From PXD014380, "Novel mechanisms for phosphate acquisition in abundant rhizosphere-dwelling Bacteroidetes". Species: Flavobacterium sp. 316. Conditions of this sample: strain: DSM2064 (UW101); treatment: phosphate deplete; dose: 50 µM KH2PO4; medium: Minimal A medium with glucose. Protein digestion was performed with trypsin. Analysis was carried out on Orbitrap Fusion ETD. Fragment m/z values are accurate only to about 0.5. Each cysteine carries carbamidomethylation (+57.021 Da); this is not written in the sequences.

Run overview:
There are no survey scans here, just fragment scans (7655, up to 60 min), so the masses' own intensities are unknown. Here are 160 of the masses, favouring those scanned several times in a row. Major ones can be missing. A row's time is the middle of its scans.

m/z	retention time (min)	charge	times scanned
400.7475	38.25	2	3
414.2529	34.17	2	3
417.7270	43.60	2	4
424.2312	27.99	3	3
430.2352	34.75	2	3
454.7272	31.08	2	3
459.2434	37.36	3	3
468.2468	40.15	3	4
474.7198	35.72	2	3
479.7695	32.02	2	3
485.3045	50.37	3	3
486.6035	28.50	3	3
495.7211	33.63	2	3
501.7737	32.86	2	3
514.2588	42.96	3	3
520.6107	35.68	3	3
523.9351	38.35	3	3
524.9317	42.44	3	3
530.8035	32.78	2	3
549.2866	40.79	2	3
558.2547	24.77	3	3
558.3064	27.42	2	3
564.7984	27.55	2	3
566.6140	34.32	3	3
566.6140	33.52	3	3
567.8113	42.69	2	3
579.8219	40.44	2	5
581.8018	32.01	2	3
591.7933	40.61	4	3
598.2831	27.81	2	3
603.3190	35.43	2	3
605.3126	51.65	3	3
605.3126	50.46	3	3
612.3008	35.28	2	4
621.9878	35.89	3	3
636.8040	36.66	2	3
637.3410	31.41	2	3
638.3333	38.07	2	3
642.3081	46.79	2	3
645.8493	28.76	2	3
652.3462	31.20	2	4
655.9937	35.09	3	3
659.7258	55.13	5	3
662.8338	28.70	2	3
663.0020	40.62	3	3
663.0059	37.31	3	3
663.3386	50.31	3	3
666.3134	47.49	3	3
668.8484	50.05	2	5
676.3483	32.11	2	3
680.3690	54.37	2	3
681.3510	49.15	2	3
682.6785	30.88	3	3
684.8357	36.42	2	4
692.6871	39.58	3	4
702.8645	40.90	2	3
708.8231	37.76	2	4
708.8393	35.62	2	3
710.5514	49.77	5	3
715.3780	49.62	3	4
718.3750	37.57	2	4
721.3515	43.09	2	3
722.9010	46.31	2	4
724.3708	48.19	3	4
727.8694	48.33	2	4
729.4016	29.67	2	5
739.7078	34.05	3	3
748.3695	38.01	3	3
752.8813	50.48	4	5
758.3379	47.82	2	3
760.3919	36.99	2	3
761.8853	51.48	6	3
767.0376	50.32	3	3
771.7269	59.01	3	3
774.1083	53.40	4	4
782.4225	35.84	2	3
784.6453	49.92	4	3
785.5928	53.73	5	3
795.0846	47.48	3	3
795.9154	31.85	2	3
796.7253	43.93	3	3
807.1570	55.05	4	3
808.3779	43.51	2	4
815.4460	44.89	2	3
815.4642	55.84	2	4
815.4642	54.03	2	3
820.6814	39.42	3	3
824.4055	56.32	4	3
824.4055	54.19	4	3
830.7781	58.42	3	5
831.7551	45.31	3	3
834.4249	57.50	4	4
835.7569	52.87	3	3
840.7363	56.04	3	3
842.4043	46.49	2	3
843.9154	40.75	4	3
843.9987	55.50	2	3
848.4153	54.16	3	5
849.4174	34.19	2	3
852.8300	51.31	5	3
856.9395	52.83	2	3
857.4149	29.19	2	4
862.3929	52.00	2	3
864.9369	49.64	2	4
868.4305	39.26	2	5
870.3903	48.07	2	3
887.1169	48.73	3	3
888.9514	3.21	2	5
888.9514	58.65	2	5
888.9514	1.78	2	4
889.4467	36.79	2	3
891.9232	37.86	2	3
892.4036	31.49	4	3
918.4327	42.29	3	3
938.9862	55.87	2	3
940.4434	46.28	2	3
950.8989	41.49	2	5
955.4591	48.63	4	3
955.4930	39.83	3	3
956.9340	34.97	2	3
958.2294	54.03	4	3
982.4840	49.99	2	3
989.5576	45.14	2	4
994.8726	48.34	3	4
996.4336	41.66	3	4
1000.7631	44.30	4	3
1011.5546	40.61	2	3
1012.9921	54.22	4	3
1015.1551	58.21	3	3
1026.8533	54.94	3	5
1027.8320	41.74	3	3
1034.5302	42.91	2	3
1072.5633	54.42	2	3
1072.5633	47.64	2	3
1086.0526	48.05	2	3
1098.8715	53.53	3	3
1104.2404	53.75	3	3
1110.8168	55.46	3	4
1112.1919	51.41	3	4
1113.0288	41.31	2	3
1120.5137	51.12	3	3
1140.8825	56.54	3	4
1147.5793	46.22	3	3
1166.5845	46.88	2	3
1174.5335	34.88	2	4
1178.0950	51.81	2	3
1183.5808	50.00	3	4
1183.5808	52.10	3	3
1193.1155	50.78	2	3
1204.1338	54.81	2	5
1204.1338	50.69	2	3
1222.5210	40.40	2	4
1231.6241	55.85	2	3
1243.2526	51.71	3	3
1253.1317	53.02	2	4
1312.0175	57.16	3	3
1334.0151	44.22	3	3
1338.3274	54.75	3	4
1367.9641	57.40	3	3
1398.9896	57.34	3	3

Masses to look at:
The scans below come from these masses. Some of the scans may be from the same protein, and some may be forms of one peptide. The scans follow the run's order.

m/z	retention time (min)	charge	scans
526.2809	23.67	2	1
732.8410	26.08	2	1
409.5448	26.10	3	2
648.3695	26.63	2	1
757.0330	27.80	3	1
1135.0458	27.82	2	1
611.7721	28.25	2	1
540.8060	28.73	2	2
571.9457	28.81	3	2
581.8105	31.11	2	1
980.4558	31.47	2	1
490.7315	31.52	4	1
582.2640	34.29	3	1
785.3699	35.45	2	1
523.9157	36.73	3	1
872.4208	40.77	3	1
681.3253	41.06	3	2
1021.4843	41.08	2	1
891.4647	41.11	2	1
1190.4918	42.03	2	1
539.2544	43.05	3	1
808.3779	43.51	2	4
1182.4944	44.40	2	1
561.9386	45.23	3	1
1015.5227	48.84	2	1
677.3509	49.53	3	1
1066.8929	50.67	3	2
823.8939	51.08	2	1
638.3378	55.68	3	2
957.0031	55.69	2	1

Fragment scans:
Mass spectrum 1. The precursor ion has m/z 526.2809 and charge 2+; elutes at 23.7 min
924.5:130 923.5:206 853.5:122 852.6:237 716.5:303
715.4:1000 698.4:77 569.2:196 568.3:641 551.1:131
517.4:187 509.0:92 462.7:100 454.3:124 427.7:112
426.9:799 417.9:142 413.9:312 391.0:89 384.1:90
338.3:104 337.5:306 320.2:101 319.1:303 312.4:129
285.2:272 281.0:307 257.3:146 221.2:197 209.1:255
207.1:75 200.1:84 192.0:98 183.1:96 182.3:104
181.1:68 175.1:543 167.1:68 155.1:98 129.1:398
Peptide: KAHFNAAHR
Assignment confidence: very strong, 99%
Lower-ranked matches: none found
From: 6-carboxy-5,6,7,8-tetrahydropterin synthase (queD, A0A1G5JBT9, Flavobacterium anhuiense)
Annotation:
y1+ 175.1
b2-H2O+ 182.3
b2+ 200.1
b3-H2O+ 319.1
y7++ 426.9
y4+ 454.3
precursor-H2O++ 517.4
y5+ 568.3
y5+ isotope 569.2
y6-NH3+ 698.4
y6+ 715.4
y6+ isotope 716.5
y7+ 852.6
y7+ isotope 853.5
y8+ 923.5
y8+ isotope 924.5

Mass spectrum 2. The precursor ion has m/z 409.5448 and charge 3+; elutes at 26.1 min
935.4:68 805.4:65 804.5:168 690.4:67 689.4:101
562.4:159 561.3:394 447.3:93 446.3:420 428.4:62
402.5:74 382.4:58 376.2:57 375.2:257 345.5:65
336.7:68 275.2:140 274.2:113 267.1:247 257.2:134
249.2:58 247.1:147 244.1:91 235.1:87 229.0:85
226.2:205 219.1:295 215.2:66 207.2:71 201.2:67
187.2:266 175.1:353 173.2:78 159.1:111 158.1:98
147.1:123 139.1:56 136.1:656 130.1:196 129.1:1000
Peptide: KYMDKDATVR
Assignment confidence: very strong, 99%
Lower-ranked matches: none found
From: Dipeptidyl-peptidase (BB050_02099, A0AAC9GI62, Flavobacterium anhuiense)
Annotation:
imm(Y) 136.1
y1-NH3+ 158.1
y1+ 175.1
y2-NH3+ 257.2
y2+ 274.2
b2-NH3+ 275.2
y3+ 375.2
y3+ isotope 376.2
b6-H2O++ 382.4
y4-H2O+ 428.4
y4+ 446.3
y4+ isotope 447.3
y5+ 561.3
y5+ isotope 562.4
y6+ 689.4
y7+ 804.5
y7+ isotope 805.4

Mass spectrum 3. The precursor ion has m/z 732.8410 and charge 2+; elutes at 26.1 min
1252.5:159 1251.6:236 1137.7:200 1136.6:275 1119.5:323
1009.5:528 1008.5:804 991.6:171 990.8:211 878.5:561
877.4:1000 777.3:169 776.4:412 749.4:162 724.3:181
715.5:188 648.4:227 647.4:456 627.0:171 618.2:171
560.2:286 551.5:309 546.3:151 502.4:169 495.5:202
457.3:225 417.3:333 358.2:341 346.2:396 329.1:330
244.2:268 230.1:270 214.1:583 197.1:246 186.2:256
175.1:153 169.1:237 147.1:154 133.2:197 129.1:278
Peptide: VNDQMTETERNK
Assignment confidence: very strong, 99%
Lower-ranked matches: none found
From: a variant or close relative of Dipeptidyl-peptidase (BB050_02099, A0AAC9GI62, Flavobacterium anhuiense)
Annotation:
y1-H2O+ 129.1
y1+ 147.1
a2+ 186.2
b2-NH3+ 197.1
b2+ 214.1
y2-NH3+ 244.2
b3+ 329.1
y3+ 417.3
b4+ 457.3
y4+ 546.3
y5+ 647.4
y5+ isotope 648.4
y6+ 776.4
y6+ isotope 777.3
y7+ 877.4
y7+ isotope 878.5
y8+ 1008.5
y8+ isotope 1009.5
y9-NH3+ 1119.5
y9+ 1136.6
y9+ isotope 1137.7
y10+ 1251.6
y10+ isotope 1252.5

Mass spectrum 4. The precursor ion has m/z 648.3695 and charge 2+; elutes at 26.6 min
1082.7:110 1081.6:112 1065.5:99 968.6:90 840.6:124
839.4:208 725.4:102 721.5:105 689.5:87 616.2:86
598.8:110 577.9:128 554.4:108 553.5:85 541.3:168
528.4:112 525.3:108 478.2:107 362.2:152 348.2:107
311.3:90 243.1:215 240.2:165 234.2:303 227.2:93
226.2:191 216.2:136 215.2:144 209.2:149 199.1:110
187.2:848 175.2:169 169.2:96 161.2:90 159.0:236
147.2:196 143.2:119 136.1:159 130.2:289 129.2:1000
Peptide: TLNKNSYIKSK
Assignment confidence: very strong, 99%
Lower-ranked matches: none found
From: GldK (pkn1_2, A0A1G5KD68, Flavobacterium anhuiense)
Annotation:
y1-H2O+ 129.2
imm(Y) 136.1
y1+ 147.2
a2+ 187.2
b2+ 215.2
y2+ 234.2
b3-H2O+ 311.3
y3+ 362.2
y9++ 541.3
b5-NH3+ 554.4
y6+ 725.4
y7+ 839.4
y9+ 1081.6

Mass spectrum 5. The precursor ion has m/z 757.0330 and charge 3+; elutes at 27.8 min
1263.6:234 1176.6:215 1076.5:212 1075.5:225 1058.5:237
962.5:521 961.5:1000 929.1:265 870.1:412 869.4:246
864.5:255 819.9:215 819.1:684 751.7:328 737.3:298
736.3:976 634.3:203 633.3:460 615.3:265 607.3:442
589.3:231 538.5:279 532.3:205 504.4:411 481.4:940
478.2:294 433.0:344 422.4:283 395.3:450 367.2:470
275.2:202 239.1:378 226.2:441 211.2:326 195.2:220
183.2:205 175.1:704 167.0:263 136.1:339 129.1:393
Peptide: VTGHHTPLYSTNPKEESTDR
Assignment confidence: very strong, 99%
Lower-ranked matches: none found
From: chitinase (NU08_0368, A0A444W4X4, Flavobacterium anhuiense)
Annotation:
imm(Y) 136.1
y1+ 175.1
b2-H2O+ 183.2
a4+ 367.2
b4+ 395.3
b8++ 422.4
y4+ 478.2
y8++ 481.4
b5+ 532.3
y9++ or b10-H2O++ 538.5
y5+ 607.3
b6-H2O+ 615.3
b6+ 633.3
b6+ isotope 634.3
y6+ 736.3
y6+ isotope 737.3
y14++ 819.1
y7+ 864.5
y15++ 869.4
y16-H2O++ 929.1
y8+ 961.5
y8+ isotope 962.5
y9-NH3+ 1058.5
y9+ 1075.5
y10+ or b11-H2O+ 1176.6
y11+ 1263.6

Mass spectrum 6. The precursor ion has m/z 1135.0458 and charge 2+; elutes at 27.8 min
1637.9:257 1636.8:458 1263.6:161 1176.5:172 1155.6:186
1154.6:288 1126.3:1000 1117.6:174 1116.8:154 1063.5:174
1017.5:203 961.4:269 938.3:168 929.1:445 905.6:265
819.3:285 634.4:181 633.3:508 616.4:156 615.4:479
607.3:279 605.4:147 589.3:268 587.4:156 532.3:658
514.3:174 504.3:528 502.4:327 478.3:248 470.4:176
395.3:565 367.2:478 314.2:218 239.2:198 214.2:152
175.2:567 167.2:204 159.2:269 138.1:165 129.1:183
The same neutral mass as scan 5, in a different charge state and at about the same time. The peaks in common include scan 5's b5+, b6+, y1+, y4+, y5+, y8+, y11+ and y14++.
Peptide: VTGHHTPLYSTNPKEESTDR
Assignment confidence: strong, 90%
Lower-ranked matches: none found
From: chitinase (NU08_0368, A0A444W4X4, Flavobacterium anhuiense)
Annotation:
y1+ 175.2
a4+ 367.2
b4+ 395.3
y4+ 478.3
a5+ 504.3
b5-H2O+ 514.3
b5+ 532.3
a6+ 605.4
y5+ 607.3
b6-H2O+ 615.4
b6-H2O+ isotope 616.4
b6+ 633.3
b6+ isotope 634.4
y14++ 819.3
y16-H2O++ 929.1
y16++ 938.3
y8+ 961.4
precursor-H2O++ 1126.3
y10+ or b11-H2O+ 1176.5
y11+ 1263.6
y14+ 1636.8
y14+ isotope 1637.9

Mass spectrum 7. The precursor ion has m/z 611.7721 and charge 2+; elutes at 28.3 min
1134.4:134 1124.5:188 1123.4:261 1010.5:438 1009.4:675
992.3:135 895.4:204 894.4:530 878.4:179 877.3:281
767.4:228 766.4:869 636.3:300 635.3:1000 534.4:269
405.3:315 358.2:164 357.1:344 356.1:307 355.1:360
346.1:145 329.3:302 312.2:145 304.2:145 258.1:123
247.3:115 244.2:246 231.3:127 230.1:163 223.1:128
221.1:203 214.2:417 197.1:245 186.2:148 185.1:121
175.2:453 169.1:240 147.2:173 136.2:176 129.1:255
Against scan 3, this peptide measures about 242.14 Da lighter. The peaks in common include scan 3's b2+ and b3+. Moved by the same mass: scan 3's y3+ to 175.2 (y1+ here), y4+ to 304.2 (y2+ here), y5+ to 405.3 (y3+ here), y6+ to 534.4 (y4+ here), y7+ to 635.3 (y5+ here).
Peptide: VNDQMTETER
Assignment confidence: very strong, 99%
Lower-ranked matches: none found
From: a variant or close relative of Dipeptidyl-peptidase (BB050_02099, A0AAC9GI62, Flavobacterium anhuiense)
Annotation:
y1+ 175.2
a2+ 186.2
b2-NH3+ 197.1
b2+ 214.2
y2+ 304.2
b3-NH3+ 312.2
b3+ 329.3
y3+ 405.3
y4+ 534.4
y5+ 635.3
y5+ isotope 636.3
y6+ 766.4
y6+ isotope 767.4
y7-NH3+ 877.3
y7-NH3+ isotope 878.4
y7+ 894.4
y7+ isotope 895.4
y8-NH3+ 992.3
y8+ 1009.4
y8+ isotope 1010.5
y9+ 1123.4
y9+ isotope 1124.5

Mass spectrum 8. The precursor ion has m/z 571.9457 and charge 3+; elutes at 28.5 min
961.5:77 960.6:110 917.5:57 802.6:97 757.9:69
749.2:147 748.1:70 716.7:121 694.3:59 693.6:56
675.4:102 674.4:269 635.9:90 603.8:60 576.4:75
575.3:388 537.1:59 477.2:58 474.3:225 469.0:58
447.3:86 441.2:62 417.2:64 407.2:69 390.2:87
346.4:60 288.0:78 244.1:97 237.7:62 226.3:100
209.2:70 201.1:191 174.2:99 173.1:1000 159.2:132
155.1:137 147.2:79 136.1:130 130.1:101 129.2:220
Peptide: TVQDYM(+15.99)GTQVTGNRK
Assignment confidence: very strong, 99%
Lower-ranked matches: none found
From: GldK (pkn1_2, A0A1G5KD68, Flavobacterium anhuiense)
Annotation:
y1-H2O+ 129.2
imm(Y) 136.1
y1+ 147.2
a2+ 173.1
b2+ 201.1
y3++ 209.2
y4++ 237.7
y3+ 417.2
y4+ 474.3
y5+ 575.3
y5+ isotope 576.4
y11++ 635.9
y6+ 674.4
y6+ isotope 675.4
y12++ 693.6
y7+ 802.6
y9+ 960.6
y9+ isotope 961.5

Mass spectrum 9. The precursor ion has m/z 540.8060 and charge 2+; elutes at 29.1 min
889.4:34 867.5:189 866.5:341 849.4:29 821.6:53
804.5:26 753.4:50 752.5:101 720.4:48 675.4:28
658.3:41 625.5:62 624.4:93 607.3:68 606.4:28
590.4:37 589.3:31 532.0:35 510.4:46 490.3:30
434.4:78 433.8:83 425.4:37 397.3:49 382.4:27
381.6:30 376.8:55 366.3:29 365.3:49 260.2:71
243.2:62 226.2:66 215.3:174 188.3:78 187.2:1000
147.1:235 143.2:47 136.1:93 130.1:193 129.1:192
Compared with scan 4, this peptide measures about 215.13 Da lighter. Recurring here: that scan's b2+ and y1+. Moved by the same mass, divided by the ion's charge: scan 4's y6+ to 510.4 (y4+ here), y7+ to 624.4 (y5+ here), y9+ to 866.5 (y7+ here), y9++ to 433.8 (y7++ here).
Peptide: TLNKNSYIK
Assignment confidence: very strong, 99%
Lower-ranked matches: none found
From: GldK (pkn1_2, A0A1G5KD68, Flavobacterium anhuiense)
Annotation:
y1-H2O+ 129.1
y1-NH3+ 130.1
imm(Y) 136.1
y1+ 147.1
a2+ 187.2
b2+ 215.3
y2-NH3+ 243.2
y2+ 260.2
y6++ 376.8
y7++ 433.8
y4+ 510.4
precursor-H2O++ 532.0
y5-H2O+ 606.4
y5-NH3+ 607.3
y5+ 624.4
b6+ 658.3
y6+ 752.5
y6+ isotope 753.4
b7-NH3+ 804.5
b7+ 821.6
y7-NH3+ 849.4
y7+ 866.5
y7+ isotope 867.5

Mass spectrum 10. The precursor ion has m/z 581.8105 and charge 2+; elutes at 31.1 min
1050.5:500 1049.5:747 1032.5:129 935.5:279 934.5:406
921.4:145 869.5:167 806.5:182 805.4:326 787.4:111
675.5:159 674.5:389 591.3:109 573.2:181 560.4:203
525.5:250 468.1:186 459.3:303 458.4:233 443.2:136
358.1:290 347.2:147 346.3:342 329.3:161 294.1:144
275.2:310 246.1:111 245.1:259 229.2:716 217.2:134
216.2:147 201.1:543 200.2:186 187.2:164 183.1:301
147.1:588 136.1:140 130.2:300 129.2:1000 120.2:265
Peptide: IDEMNTLAKK
Assignment confidence: very strong, 99%
Lower-ranked matches: none found
From: Alpha/beta hydrolase (SAMN02927916_1056, A0ABY0LG76, Flavobacterium anhuiense)
Annotation:
y1-H2O+ 129.2
y1+ 147.1
a2+ 201.1
b2+ 229.2
y2+ 275.2
y3+ 346.3
b3+ 358.1
y4+ 459.3
y8++ 468.1
y9++ 525.5
y5+ 560.4
y6+ 674.5
y6+ isotope 675.5
y7-H2O+ 787.4
y7+ 805.4
y7+ isotope 806.5
y8+ 934.5
y8+ isotope 935.5
y9-NH3+ 1032.5
y9+ 1049.5
y9+ isotope 1050.5

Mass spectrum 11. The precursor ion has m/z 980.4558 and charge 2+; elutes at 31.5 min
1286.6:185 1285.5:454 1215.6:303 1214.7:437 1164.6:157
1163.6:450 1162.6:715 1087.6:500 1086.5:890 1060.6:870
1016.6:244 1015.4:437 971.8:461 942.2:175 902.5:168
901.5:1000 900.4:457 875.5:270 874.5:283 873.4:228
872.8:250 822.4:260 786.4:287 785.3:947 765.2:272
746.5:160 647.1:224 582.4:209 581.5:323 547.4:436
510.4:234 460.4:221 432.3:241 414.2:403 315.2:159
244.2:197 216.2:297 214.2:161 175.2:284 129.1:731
Peptide: SKTDDQAKADDGFATAYR
Assignment confidence: very strong, 99%
Lower-ranked matches: none found
From: Dipeptidyl-peptidase (BB050_02099, A0AAC9GI62, Flavobacterium anhuiense)
Annotation:
y1+ 175.2
b2+ 216.2
b4-H2O+ 414.2
b4+ 432.3
y4+ 510.4
b5+ 547.4
y5+ 581.5
b7+ 746.5
y14++ 765.2
y7+ 785.3
y7+ isotope 786.4
y15++ 822.4
b8+ 874.5
y8+ 900.4
precursor-H2O++ 971.8
y9+ 1015.4
y9+ isotope 1016.6
b10+ 1060.6
y10+ 1086.5
y10+ isotope 1087.6
y11+ 1214.7
y11+ isotope 1215.6
y12+ 1285.5
y12+ isotope 1286.6

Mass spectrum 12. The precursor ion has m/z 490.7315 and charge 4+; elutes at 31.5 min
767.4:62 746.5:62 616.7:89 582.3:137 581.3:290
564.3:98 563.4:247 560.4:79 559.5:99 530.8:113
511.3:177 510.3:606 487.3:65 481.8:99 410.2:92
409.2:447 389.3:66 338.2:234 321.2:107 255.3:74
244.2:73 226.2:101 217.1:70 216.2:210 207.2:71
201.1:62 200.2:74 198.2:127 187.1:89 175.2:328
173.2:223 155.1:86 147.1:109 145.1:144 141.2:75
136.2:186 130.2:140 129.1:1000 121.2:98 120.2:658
The same neutral mass as scan 11, in a different charge state and at about the same time. Shared peaks include that scan's b2+, b7+, y1+, y4+ and y5+.
Peptide: SKTDDQAKADDGFATAYR
Assignment confidence: very strong, 99%
Lower-ranked matches: none found
From: Dipeptidyl-peptidase (BB050_02099, A0AAC9GI62, Flavobacterium anhuiense)
Annotation:
imm(F) 120.2
imm(Y) 136.2
y1+ 175.2
b2-H2O+ 198.2
b2+ 216.2
y2-NH3+ 321.2
y2+ 338.2
y3+ 409.2
y3+ isotope 410.2
y4+ 510.3
y4+ isotope 511.3
b10++ 530.8
y5-H2O+ 563.4
y5+ 581.3
y5+ isotope 582.3
b12++ 616.7
b7+ 746.5

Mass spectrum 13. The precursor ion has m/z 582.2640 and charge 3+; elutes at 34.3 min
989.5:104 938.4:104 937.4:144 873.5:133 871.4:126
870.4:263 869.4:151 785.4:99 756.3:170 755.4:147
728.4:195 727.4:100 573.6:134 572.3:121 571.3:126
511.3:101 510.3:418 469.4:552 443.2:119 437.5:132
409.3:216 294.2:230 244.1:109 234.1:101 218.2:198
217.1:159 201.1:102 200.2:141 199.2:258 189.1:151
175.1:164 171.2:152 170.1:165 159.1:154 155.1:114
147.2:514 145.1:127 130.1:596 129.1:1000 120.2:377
Compared with scan 12, this peptide measures about 215.13 Da lighter. The peaks in common include scan 12's y1+, y3+ and y4+.
Peptide: TDDQAKADDGFATAYR
Assignment confidence: strong, 90%
Lower-ranked matches: none found
From: Dipeptidyl-peptidase (BB050_02099, A0AAC9GI62, Flavobacterium anhuiense)
Annotation:
imm(F) 120.2
y1+ 175.1
a2+ 189.1
b2-H2O+ 199.2
b2+ 217.1
y3+ 409.3
b4-NH3+ 443.2
y4+ 510.3
y4+ isotope 511.3
y6+ 728.4
y7+ 785.4

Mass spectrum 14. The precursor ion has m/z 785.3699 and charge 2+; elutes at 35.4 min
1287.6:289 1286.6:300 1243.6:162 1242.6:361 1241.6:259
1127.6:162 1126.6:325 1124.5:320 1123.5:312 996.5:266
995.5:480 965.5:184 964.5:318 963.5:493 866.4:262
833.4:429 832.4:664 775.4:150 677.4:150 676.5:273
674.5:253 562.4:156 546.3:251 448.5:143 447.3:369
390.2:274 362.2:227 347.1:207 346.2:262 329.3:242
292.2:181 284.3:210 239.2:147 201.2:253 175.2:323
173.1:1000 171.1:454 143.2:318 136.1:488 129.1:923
Peptide: TVQDYMGTQVTGNR
Assignment confidence: very strong, 99%
Lower-ranked matches: none found
From: GldK (pkn1_2, A0A1G5KD68, Flavobacterium anhuiense)
Annotation:
imm(Y) 136.1
a2+ 173.1
y1+ 175.2
b2+ 201.2
b3+ 329.3
y3+ 346.2
y4+ 447.3
y5+ 546.3
y6+ 674.5
y12-H2O++ 676.5
y7+ 775.4
y8+ 832.4
y8+ isotope 833.4
y9+ 963.5
y9+ isotope 964.5
b10+ 1123.5
y10+ 1126.6
y10+ isotope 1127.6
y11+ 1241.6

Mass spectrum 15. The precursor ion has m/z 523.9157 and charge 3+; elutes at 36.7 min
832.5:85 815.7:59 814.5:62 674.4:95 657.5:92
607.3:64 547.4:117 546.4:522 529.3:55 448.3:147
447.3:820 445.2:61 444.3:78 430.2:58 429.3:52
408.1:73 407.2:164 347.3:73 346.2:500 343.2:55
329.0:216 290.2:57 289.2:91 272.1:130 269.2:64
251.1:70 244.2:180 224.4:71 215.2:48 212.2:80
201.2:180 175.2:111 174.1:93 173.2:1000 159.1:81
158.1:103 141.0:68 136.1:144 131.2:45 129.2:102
Same neutral mass as scan 14, in a different charge state. Shared peaks include that scan's b2+, y1+, y3+, y4+, y5+, y6+ and y8+.
Peptide: TVQDYMGTQVTGNR
Assignment confidence: very strong, 99%
Lower-ranked matches: none found
From: GldK (pkn1_2, A0A1G5KD68, Flavobacterium anhuiense)
Annotation:
imm(Y) 136.1
y1-NH3+ 158.1
a2+ 173.2
y1+ 175.2
b2+ 201.2
y4++ 224.4
y2+ 289.2
y3+ 346.2
y4-H2O+ 429.3
y4-NH3+ 430.2
b4+ 444.3
y4+ 447.3
y4+ isotope 448.3
y5-NH3+ 529.3
y5+ 546.4
y5+ isotope 547.4
b5+ 607.3
y6+ 674.4
y8-H2O+ 814.5
y8+ 832.5

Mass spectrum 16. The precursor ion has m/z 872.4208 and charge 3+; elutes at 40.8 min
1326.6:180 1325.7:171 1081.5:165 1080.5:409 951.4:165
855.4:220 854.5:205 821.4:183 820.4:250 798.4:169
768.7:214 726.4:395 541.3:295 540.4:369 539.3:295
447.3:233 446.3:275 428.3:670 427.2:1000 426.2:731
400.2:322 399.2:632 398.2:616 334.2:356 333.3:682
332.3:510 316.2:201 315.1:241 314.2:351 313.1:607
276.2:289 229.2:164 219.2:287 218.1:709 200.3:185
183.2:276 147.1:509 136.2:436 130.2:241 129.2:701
Peptide: KYQNASQMEPIGDLNKDLMYEK
Assignment confidence: strong, 90%
Lower-ranked matches: none found
From: Alpha/beta hydrolase (SAMN02927916_1056, A0ABY0LG76, Flavobacterium anhuiense)
Annotation:
y1-H2O+ 129.2
imm(Y) 136.2
y1+ 147.1
y2+ 276.2
b19+++ 726.4
y13++ 768.7
y6+ 798.4
b7+ 820.4
b8+ 951.4
b9+ 1080.5
b9+ isotope 1081.5
y11+ 1325.7

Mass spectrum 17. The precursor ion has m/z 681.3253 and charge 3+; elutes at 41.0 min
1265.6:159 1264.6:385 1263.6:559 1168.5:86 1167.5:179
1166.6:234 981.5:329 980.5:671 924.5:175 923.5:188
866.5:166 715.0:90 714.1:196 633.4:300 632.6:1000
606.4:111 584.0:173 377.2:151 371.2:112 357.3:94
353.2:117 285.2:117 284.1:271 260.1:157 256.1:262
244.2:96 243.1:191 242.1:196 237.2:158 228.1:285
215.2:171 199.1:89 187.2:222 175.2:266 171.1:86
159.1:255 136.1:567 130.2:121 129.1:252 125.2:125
Peptide: GGLESATYPWGGPYTKSDR
Assignment confidence: very strong, 99%
Lower-ranked matches: none found
From: GldK (pkn1_2, A0A1G5KD68, Flavobacterium anhuiense)
Annotation:
imm(Y) 136.1
imm(W) 159.1
y1+ 175.2
b3+ 228.1
b4+ 357.3
y3+ 377.2
y10++ 584.0
y5+ 606.4
y11++ 632.6
y12++ 714.1
y7+ 866.5
y8+ 923.5
y9+ 980.5
y9+ isotope 981.5
y10+ 1166.6
y10+ isotope 1167.5
y11+ 1263.6
y11+ isotope 1264.6

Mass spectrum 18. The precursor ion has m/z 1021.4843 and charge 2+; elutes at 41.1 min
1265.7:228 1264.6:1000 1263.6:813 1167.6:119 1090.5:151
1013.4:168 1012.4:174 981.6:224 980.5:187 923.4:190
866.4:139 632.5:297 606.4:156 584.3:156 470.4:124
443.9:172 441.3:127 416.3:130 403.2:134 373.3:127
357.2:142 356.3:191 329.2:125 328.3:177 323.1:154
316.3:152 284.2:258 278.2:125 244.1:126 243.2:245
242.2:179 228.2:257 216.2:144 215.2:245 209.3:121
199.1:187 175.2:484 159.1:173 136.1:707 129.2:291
The same neutral mass as scan 17, at another charge and at about the same time. Recurring here: scan 17's y1+, y5+, y7+, y8+, y9+, y10++, y11+ and y11++.
Peptide: GGLESATYPWGGPYTKSDR
Assignment confidence: very strong, 99%
Lower-ranked matches: none found
From: GldK (pkn1_2, A0A1G5KD68, Flavobacterium anhuiense)
Annotation:
imm(Y) 136.1
imm(W) 159.1
y1+ 175.2
b3+ 228.2
b4+ 357.2
a5+ 416.3
y10++ 584.3
y5+ 606.4
y11++ 632.5
y7+ 866.4
y8+ 923.4
y9+ 980.5
precursor-H2O++ 1012.4
y11+ 1263.6

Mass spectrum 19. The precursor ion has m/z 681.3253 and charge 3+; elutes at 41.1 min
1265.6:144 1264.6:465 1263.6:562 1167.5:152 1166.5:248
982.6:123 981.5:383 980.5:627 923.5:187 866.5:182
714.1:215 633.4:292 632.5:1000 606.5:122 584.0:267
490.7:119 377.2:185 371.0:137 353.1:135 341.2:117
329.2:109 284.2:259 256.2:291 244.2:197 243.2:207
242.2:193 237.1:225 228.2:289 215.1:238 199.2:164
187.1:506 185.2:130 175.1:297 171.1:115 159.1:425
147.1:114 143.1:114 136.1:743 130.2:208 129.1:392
The same precursor as scan 17 and at about the same time. Recurring here: that scan's y7+, y8+, y9+, y10+, y10++, y11+, y11++ and y12++.
Peptide: GGLESATYPWGGPYTKSDR
Assignment confidence: very strong, 99%
Lower-ranked matches: none found
From: GldK (pkn1_2, A0A1G5KD68, Flavobacterium anhuiense)
Annotation:
imm(Y) 136.1
imm(W) 159.1
y1+ 175.1
b3+ 228.2
a4+ 329.2
y3+ 377.2
y9++ 490.7
y10++ 584.0
y5+ 606.5
y11++ 632.5
y12++ 714.1
y7+ 866.5
y8+ 923.5
y9+ 980.5
y9+ isotope 981.5
y10+ 1166.5
y10+ isotope 1167.5
y11+ 1263.6
y11+ isotope 1264.6

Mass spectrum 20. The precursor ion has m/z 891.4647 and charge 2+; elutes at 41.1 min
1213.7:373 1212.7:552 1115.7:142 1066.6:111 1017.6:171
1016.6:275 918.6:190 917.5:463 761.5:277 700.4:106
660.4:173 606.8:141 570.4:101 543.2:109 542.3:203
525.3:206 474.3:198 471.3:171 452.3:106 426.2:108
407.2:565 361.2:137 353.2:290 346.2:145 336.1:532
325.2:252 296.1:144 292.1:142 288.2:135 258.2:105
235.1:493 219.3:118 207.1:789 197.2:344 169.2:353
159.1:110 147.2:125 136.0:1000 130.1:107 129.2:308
Peptide: AYGDYPVVGVTWKQAK
Assignment confidence: very strong, 99%
Lower-ranked matches: none found
From: GldK (pkn1_2, A0A1G5KD68, Flavobacterium anhuiense)
Annotation:
y1-H2O+ 129.2
imm(Y) 136.0
y1+ 147.2
imm(W) 159.1
a2+ 207.1
b2+ 235.1
b3+ 292.1
y3+ 346.2
b4+ 407.2
y4+ 474.3
a5+ 542.3
b5+ 570.4
y5+ 660.4
y6+ 761.5
y8+ 917.5
y8+ isotope 918.6
y9+ 1016.6
y9+ isotope 1017.6
y10+ 1115.7
y11+ 1212.7
y11+ isotope 1213.7

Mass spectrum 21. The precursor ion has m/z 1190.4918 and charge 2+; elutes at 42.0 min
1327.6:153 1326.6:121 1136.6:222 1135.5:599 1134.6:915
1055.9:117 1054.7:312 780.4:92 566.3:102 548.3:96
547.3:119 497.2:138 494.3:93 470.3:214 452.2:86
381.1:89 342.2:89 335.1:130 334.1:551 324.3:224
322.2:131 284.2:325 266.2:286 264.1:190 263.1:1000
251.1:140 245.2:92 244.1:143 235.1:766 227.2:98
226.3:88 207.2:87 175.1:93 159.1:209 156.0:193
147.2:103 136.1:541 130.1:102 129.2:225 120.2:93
Peptide: DFAYSYNEPM(+15.99)HNDYFWHK
Assignment confidence: strong, 90%
Lower-ranked matches: none found
From: GldK (pkn1_2, A0A1G5KD68, Flavobacterium anhuiense)
Annotation:
imm(F) 120.2
imm(Y) 136.1
y1+ 147.2
imm(W) 159.1
a2+ 235.1
b2+ 263.1
y2-H2O+ 266.2
y2+ 284.2
b3+ 334.1
y3-H2O+ 452.2
y3+ 470.3
b4+ 497.2
b5-H2O+ 566.3
y5+ 780.4

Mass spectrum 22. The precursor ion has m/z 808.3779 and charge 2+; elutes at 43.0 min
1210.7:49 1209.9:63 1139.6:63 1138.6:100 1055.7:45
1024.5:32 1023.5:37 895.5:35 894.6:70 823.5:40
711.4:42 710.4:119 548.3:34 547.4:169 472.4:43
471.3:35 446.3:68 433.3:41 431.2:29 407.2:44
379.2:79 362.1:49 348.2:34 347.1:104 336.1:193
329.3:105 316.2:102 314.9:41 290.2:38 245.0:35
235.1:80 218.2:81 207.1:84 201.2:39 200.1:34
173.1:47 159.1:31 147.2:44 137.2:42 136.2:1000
Peptide: GDYAADEALYTVEAK
Assignment confidence: very strong, 99%
Lower-ranked matches: none found
From: GldK (pkn1_2, A0A1G5KD68, Flavobacterium anhuiense)
Annotation:
imm(Y) 136.2
y1+ 147.2
b2+ 173.1
y2-NH3+ 201.2
y2+ 218.2
y3-H2O+ 329.3
b3+ 336.1
y3+ 347.1
a4+ 379.2
b4+ 407.2
y4+ 446.3
y5+ 547.4
y5+ isotope 548.3
y6+ 710.4
y6+ isotope 711.4
y7+ 823.5
y8+ 894.6
y8+ isotope 895.5
y9+ 1023.5
y10+ 1138.6
y10+ isotope 1139.6

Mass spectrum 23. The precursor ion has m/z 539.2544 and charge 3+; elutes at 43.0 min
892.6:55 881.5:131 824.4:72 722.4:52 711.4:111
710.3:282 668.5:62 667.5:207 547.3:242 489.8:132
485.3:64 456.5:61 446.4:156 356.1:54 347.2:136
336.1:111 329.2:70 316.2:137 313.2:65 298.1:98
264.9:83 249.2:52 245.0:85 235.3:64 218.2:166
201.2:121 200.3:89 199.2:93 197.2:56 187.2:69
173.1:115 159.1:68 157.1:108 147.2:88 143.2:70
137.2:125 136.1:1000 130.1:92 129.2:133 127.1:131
The same neutral mass as scan 22, in a different charge state and at about the same time. Shared peaks include scan 22's b2+, b3+, y1+, y2+, y3+, y4+, y5+ and y6+.
Peptide: GDYAADEALYTVEAK
Assignment confidence: very strong, 99%
Lower-ranked matches: none found
From: GldK (pkn1_2, A0A1G5KD68, Flavobacterium anhuiense)
Annotation:
y1-H2O+ 129.2
imm(Y) 136.1
y1+ 147.2
b2+ 173.1
y2-NH3+ 201.2
y2+ 218.2
y3-H2O+ 329.2
b3+ 336.1
y3+ 347.2
y4+ 446.4
y5+ 547.3
y6+ 710.3
y6+ isotope 711.4

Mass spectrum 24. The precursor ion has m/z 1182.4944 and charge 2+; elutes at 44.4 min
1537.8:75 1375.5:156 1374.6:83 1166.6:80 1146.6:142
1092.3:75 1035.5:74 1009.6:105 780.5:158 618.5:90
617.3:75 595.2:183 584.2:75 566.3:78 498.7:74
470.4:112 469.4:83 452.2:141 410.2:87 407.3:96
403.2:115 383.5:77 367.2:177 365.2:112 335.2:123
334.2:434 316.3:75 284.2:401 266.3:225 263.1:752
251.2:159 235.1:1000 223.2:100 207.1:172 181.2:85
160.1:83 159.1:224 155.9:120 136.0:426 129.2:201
Relative to scan 21, the neutral mass is about 15.99 Da lighter. Recurring here: that scan's b2+, b3+, y2+, y3+ and y5+.
Peptide: DFAYSYNEPMHNDYFWHK
Assignment confidence: very strong, 99%
Lower-ranked matches: none found
From: GldK (pkn1_2, A0A1G5KD68, Flavobacterium anhuiense)
Annotation:
y1-H2O+ 129.2
imm(Y) 136.0
imm(W) 159.1
a2+ 235.1
b2+ 263.1
y2-H2O+ 266.3
y2+ 284.2
b3-H2O+ 316.3
b3+ 334.2
y3-H2O+ 452.2
a4+ 469.4
y3+ 470.4
b5-H2O+ 566.3
b5+ 584.2
y4+ 617.3
y5+ 780.5
y7+ 1009.6
y8+ 1146.6
y10+ 1374.6

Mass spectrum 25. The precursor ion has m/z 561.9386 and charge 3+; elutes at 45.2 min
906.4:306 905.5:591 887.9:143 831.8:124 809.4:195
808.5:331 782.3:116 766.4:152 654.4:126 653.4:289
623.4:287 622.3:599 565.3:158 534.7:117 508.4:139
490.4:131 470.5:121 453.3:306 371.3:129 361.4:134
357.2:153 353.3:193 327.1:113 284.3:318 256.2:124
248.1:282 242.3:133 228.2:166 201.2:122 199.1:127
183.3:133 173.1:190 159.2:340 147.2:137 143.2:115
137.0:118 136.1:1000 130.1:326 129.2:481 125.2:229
Relative to scan 18, the neutral mass is about 358.16 Da lighter. Recurring here: that scan's b3+ and b4+. Moved by the same mass: that scan's y5+ to 248.1 (y2+ here), y7+ to 508.4 (y4+ here), y8+ to 565.3 (y5+ here), y9+ to 622.3 (y6+ here), y11+ to 905.5 (y8+ here).
Peptide: GGLESATYPWGGPYTK
Assignment confidence: very strong, 99%
Lower-ranked matches: none found
From: GldK (pkn1_2, A0A1G5KD68, Flavobacterium anhuiense)
Annotation:
y1-H2O+ 129.2
imm(Y) 136.1
y1+ 147.2
imm(W) 159.2
b3+ 228.2
y2+ 248.1
b4+ 357.2
y8++ 453.3
y4-H2O+ 490.4
y4+ 508.4
y9++ 534.7
y5+ 565.3
y6+ 622.3
y6+ isotope 623.4
y7+ 808.5
y7+ isotope 809.4
y8+ 905.5
y8+ isotope 906.4

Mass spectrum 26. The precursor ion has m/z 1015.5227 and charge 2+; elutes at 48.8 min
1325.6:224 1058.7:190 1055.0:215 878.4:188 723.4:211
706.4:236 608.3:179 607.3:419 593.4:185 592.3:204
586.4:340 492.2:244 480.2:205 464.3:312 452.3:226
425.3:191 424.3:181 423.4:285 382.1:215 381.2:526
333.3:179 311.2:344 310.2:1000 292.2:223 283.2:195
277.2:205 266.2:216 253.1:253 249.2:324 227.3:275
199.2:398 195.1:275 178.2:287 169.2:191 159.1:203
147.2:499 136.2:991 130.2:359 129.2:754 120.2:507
Peptide: LIAGHDVTASFANFYLYK
Assignment confidence: very strong, 99%
Lower-ranked matches: none found
From: Alpha/beta hydrolase (SAMN02927916_1056, A0ABY0LG76, Flavobacterium anhuiense)
Annotation:
imm(F) 120.2
y1-H2O+ 129.2
imm(Y) 136.2
y1+ 147.2
a2+ 199.2
b2+ 227.3
y2-H2O+ 292.2
y2+ 310.2
y3+ 423.4
a5+ 464.3
b5+ 492.2
y4+ 586.4
b12++ 592.3
b6+ 607.3
b6+ isotope 608.3
b7+ 706.4
b9+ 878.4

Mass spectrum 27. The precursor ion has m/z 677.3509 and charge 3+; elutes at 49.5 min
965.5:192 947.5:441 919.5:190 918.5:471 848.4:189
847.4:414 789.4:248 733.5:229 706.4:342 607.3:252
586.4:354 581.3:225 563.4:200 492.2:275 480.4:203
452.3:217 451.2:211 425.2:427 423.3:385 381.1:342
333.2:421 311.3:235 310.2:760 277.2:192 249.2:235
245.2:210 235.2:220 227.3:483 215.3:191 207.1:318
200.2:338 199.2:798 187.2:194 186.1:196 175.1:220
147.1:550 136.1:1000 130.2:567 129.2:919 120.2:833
Same neutral mass as scan 26, at another charge. Recurring here: that scan's b2+, b5+, b6+, b7+, y1+, y2+, y3+ and y4+.
Peptide: LIAGHDVTASFANFYLYK
Assignment confidence: very strong, 99%
Lower-ranked matches: none found
From: Alpha/beta hydrolase (SAMN02927916_1056, A0ABY0LG76, Flavobacterium anhuiense)
Annotation:
imm(F) 120.2
y1-H2O+ 129.2
imm(Y) 136.1
y1+ 147.1
a2+ 199.2
b2+ 227.3
y2+ 310.2
y3+ 423.3
b5+ 492.2
y4+ 586.4
b6+ 607.3
b7+ 706.4
y5+ 733.5
b8-H2O+ 789.4
y6+ 847.4
y6+ isotope 848.4
y7+ 918.5
y7+ isotope 919.5
b10+ 965.5

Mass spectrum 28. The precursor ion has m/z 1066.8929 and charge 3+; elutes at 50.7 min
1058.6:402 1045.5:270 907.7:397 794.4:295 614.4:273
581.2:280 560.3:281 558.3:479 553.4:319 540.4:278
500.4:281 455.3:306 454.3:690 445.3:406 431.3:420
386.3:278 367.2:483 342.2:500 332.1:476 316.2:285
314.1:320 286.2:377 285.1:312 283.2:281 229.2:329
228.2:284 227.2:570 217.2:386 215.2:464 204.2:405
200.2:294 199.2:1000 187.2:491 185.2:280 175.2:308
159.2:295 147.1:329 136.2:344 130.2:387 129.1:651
Peptide: no reliable match

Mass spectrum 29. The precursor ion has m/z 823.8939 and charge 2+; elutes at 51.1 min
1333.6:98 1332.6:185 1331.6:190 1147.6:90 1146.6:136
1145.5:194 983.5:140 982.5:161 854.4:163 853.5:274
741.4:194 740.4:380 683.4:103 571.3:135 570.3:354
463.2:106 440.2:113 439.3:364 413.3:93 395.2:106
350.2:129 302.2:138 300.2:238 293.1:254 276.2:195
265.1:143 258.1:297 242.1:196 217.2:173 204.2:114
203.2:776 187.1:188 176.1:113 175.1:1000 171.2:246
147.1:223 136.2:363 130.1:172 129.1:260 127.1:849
Peptide: AMLGEYELGLMYEK
Assignment confidence: very strong, 99%
Lower-ranked matches: none found
From: Alpha/beta hydrolase (SAMN02927916_1056, A0ABY0LG76, Flavobacterium anhuiense)
Annotation:
y1-H2O+ 129.1
imm(Y) 136.2
y1+ 147.1
a2+ 175.1
b2+ 203.2
y2-H2O+ 258.1
y2+ 276.2
y3+ 439.3
y3+ isotope 440.2
y4+ 570.3
y4+ isotope 571.3
y5+ 683.4
y6+ 740.4
y6+ isotope 741.4
y7+ 853.5
y7+ isotope 854.4
y8+ 982.5
y9+ 1145.5
y9+ isotope 1146.6
y11+ 1331.6
y11+ isotope 1332.6

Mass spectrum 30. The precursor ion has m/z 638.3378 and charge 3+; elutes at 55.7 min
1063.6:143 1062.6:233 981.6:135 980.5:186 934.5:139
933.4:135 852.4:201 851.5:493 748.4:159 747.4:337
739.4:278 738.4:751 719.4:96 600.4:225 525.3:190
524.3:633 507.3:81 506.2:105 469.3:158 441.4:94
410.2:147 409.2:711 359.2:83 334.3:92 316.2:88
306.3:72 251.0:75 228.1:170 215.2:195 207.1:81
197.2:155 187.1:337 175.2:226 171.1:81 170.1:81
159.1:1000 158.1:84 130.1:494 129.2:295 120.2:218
Peptide: KLGGIMFWELTLDSFR
Assignment confidence: very strong, 99%
Lower-ranked matches: none found
From: chitinase (NU08_0368, A0A444W4X4, Flavobacterium anhuiense)
Annotation:
imm(F) 120.2
y1-NH3+ 158.1
imm(W) 159.1
y1+ 175.2
y3+ 409.2
y3+ isotope 410.2
a5+ 441.4
b5+ 469.3
y4-H2O+ 506.2
y4+ 524.3
y4+ isotope 525.3
b6+ 600.4
a7+ 719.4
y6+ 738.4
y6+ isotope 739.4
b7+ 747.4
b7+ isotope 748.4
y7+ 851.5
y7+ isotope 852.4
b8+ 933.4
y8+ 980.5
y8+ isotope 981.6
b9+ 1062.6
b9+ isotope 1063.6

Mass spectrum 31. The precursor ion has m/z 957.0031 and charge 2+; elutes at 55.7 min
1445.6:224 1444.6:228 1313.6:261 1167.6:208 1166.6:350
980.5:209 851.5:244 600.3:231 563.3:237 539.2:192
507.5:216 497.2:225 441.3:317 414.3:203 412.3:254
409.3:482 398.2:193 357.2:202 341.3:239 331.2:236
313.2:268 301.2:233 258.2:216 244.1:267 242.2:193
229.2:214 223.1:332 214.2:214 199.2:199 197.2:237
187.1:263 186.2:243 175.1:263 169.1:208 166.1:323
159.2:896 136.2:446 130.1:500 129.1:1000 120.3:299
Same neutral mass as scan 30, at another charge and at about the same time. Recurring here: scan 30's b6+, y1+, y3+, y7+ and y8+.
Peptide: KLGGIMFWELTLDSFR
Assignment confidence: very strong, 99%
Lower-ranked matches: none found
From: chitinase (NU08_0368, A0A444W4X4, Flavobacterium anhuiense)
Annotation:
imm(F) 120.3
imm(W) 159.2
y1+ 175.1
a2+ 214.2
b2+ 242.2
y3+ 409.3
a5+ 441.3
b6+ 600.3
y7+ 851.5
y8+ 980.5
y9+ 1166.6
y9+ isotope 1167.6
y10+ 1313.6
y11+ 1444.6
y11+ isotope 1445.6

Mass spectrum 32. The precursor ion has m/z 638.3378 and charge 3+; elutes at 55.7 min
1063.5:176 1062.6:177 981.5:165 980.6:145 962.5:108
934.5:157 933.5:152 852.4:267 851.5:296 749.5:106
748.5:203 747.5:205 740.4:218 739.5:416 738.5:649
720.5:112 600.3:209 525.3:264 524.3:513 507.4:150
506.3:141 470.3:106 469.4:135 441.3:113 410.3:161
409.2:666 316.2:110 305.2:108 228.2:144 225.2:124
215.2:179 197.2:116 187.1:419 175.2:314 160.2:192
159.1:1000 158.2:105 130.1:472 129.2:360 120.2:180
The same precursor as scan 30 and at about the same time. Shared peaks include scan 30's b8+, b9+, y1+, y3+, y4+, y6+, y7+ and y8+.
Peptide: KLGGIMFWELTLDSFR
Assignment confidence: very strong, 99%
Lower-ranked matches: none found
From: chitinase (NU08_0368, A0A444W4X4, Flavobacterium anhuiense)
Annotation:
imm(F) 120.2
y1-NH3+ 158.2
imm(W) 159.1
y1+ 175.2
b2-NH3+ 225.2
y2-NH3+ 305.2
y3+ 409.2
y3+ isotope 410.3
b5+ 469.4
y4-H2O+ 506.3
y4-NH3+ 507.4
y4+ 524.3
b6+ 600.3
y6-H2O+ 720.5
y6+ 738.5
b7+ 747.5
y7+ 851.5
b8+ 933.5
y8+ 980.6
b9+ 1062.6

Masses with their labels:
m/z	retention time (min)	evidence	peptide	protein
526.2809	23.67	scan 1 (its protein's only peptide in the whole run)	KAHFNAAHR	queD (rests on one peptide)
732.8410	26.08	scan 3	VNDQMTETERNK	a variant or close relative of Dipeptidyl-peptidase (A0AAC9GI62)
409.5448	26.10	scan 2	KYMDKDATVR	Dipeptidyl-peptidase (A0AAC9GI62)
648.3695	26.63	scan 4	TLNKNSYIKSK	GldK (A0A1G5KD68)
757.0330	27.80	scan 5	VTGHHTPLYSTNPKEESTDR	chitinase (A0A444W4X4)
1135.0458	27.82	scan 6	VTGHHTPLYSTNPKEESTDR	chitinase (A0A444W4X4)
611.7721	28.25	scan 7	VNDQMTETER	a variant or close relative of Dipeptidyl-peptidase (A0AAC9GI62)
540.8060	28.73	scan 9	TLNKNSYIK	GldK (A0A1G5KD68)
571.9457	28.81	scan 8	TVQDYM(+15.99)GTQVTGNRK	GldK (A0A1G5KD68)
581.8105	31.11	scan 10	IDEMNTLAKK	Alpha/beta hydrolase (A0ABY0LG76)
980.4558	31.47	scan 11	SKTDDQAKADDGFATAYR	Dipeptidyl-peptidase (A0AAC9GI62)
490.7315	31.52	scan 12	SKTDDQAKADDGFATAYR	Dipeptidyl-peptidase (A0AAC9GI62)
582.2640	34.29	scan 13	TDDQAKADDGFATAYR	Dipeptidyl-peptidase (A0AAC9GI62)
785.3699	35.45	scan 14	TVQDYMGTQVTGNR	GldK (A0A1G5KD68)
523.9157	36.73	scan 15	TVQDYMGTQVTGNR	GldK (A0A1G5KD68)
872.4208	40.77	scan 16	KYQNASQMEPIGDLNKDLMYEK	Alpha/beta hydrolase (A0ABY0LG76)
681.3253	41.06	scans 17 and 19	GGLESATYPWGGPYTKSDR	GldK (A0A1G5KD68)
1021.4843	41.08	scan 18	GGLESATYPWGGPYTKSDR	GldK (A0A1G5KD68)
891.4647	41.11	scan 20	AYGDYPVVGVTWKQAK	GldK (A0A1G5KD68)
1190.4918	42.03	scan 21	DFAYSYNEPM(+15.99)HNDYFWHK	GldK (A0A1G5KD68)
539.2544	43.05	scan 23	GDYAADEALYTVEAK	GldK (A0A1G5KD68)
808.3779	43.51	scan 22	GDYAADEALYTVEAK	GldK (A0A1G5KD68)
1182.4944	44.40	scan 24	DFAYSYNEPMHNDYFWHK	GldK (A0A1G5KD68)
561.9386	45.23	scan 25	GGLESATYPWGGPYTK	GldK (A0A1G5KD68)
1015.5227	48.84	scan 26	LIAGHDVTASFANFYLYK	Alpha/beta hydrolase (A0ABY0LG76)
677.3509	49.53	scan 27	LIAGHDVTASFANFYLYK	Alpha/beta hydrolase (A0ABY0LG76)
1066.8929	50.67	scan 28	unknown	-
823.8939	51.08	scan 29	AMLGEYELGLMYEK	Alpha/beta hydrolase (A0ABY0LG76)
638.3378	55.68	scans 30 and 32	KLGGIMFWELTLDSFR	chitinase (A0A444W4X4)
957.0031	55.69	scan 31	KLGGIMFWELTLDSFR	chitinase (A0A444W4X4)

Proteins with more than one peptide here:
- Scans 2, 3, 7, 11, 12 and 13: 5 peptides of Dipeptidyl-peptidase (BB050_02099, A0AAC9GI62, Flavobacterium anhuiense) or of its close relatives.
- Scans 4, 8, 9, 14, 15, 17, 18, 19, 20, 21, 22, 23, 24 and 25: 9 peptides of GldK (pkn1_2, A0A1G5KD68, Flavobacterium anhuiense). These scans cover residues 249-282, 289-299, 323-341, 353-367 and 449-463 of its 464 residues.
- Scans 5, 6, 30, 31 and 32: 2 peptides of chitinase (NU08_0368, A0A444W4X4, Flavobacterium anhuiense). These scans cover residues 214-233 and 335-350 of its 364 residues.
- Scans 10, 16, 26, 27 and 29: 4 peptides of Alpha/beta hydrolase (SAMN02927916_1056, A0ABY0LG76, Flavobacterium anhuiense). These scans cover residues 142-159, 332-345 and 355-386 of its 388 residues.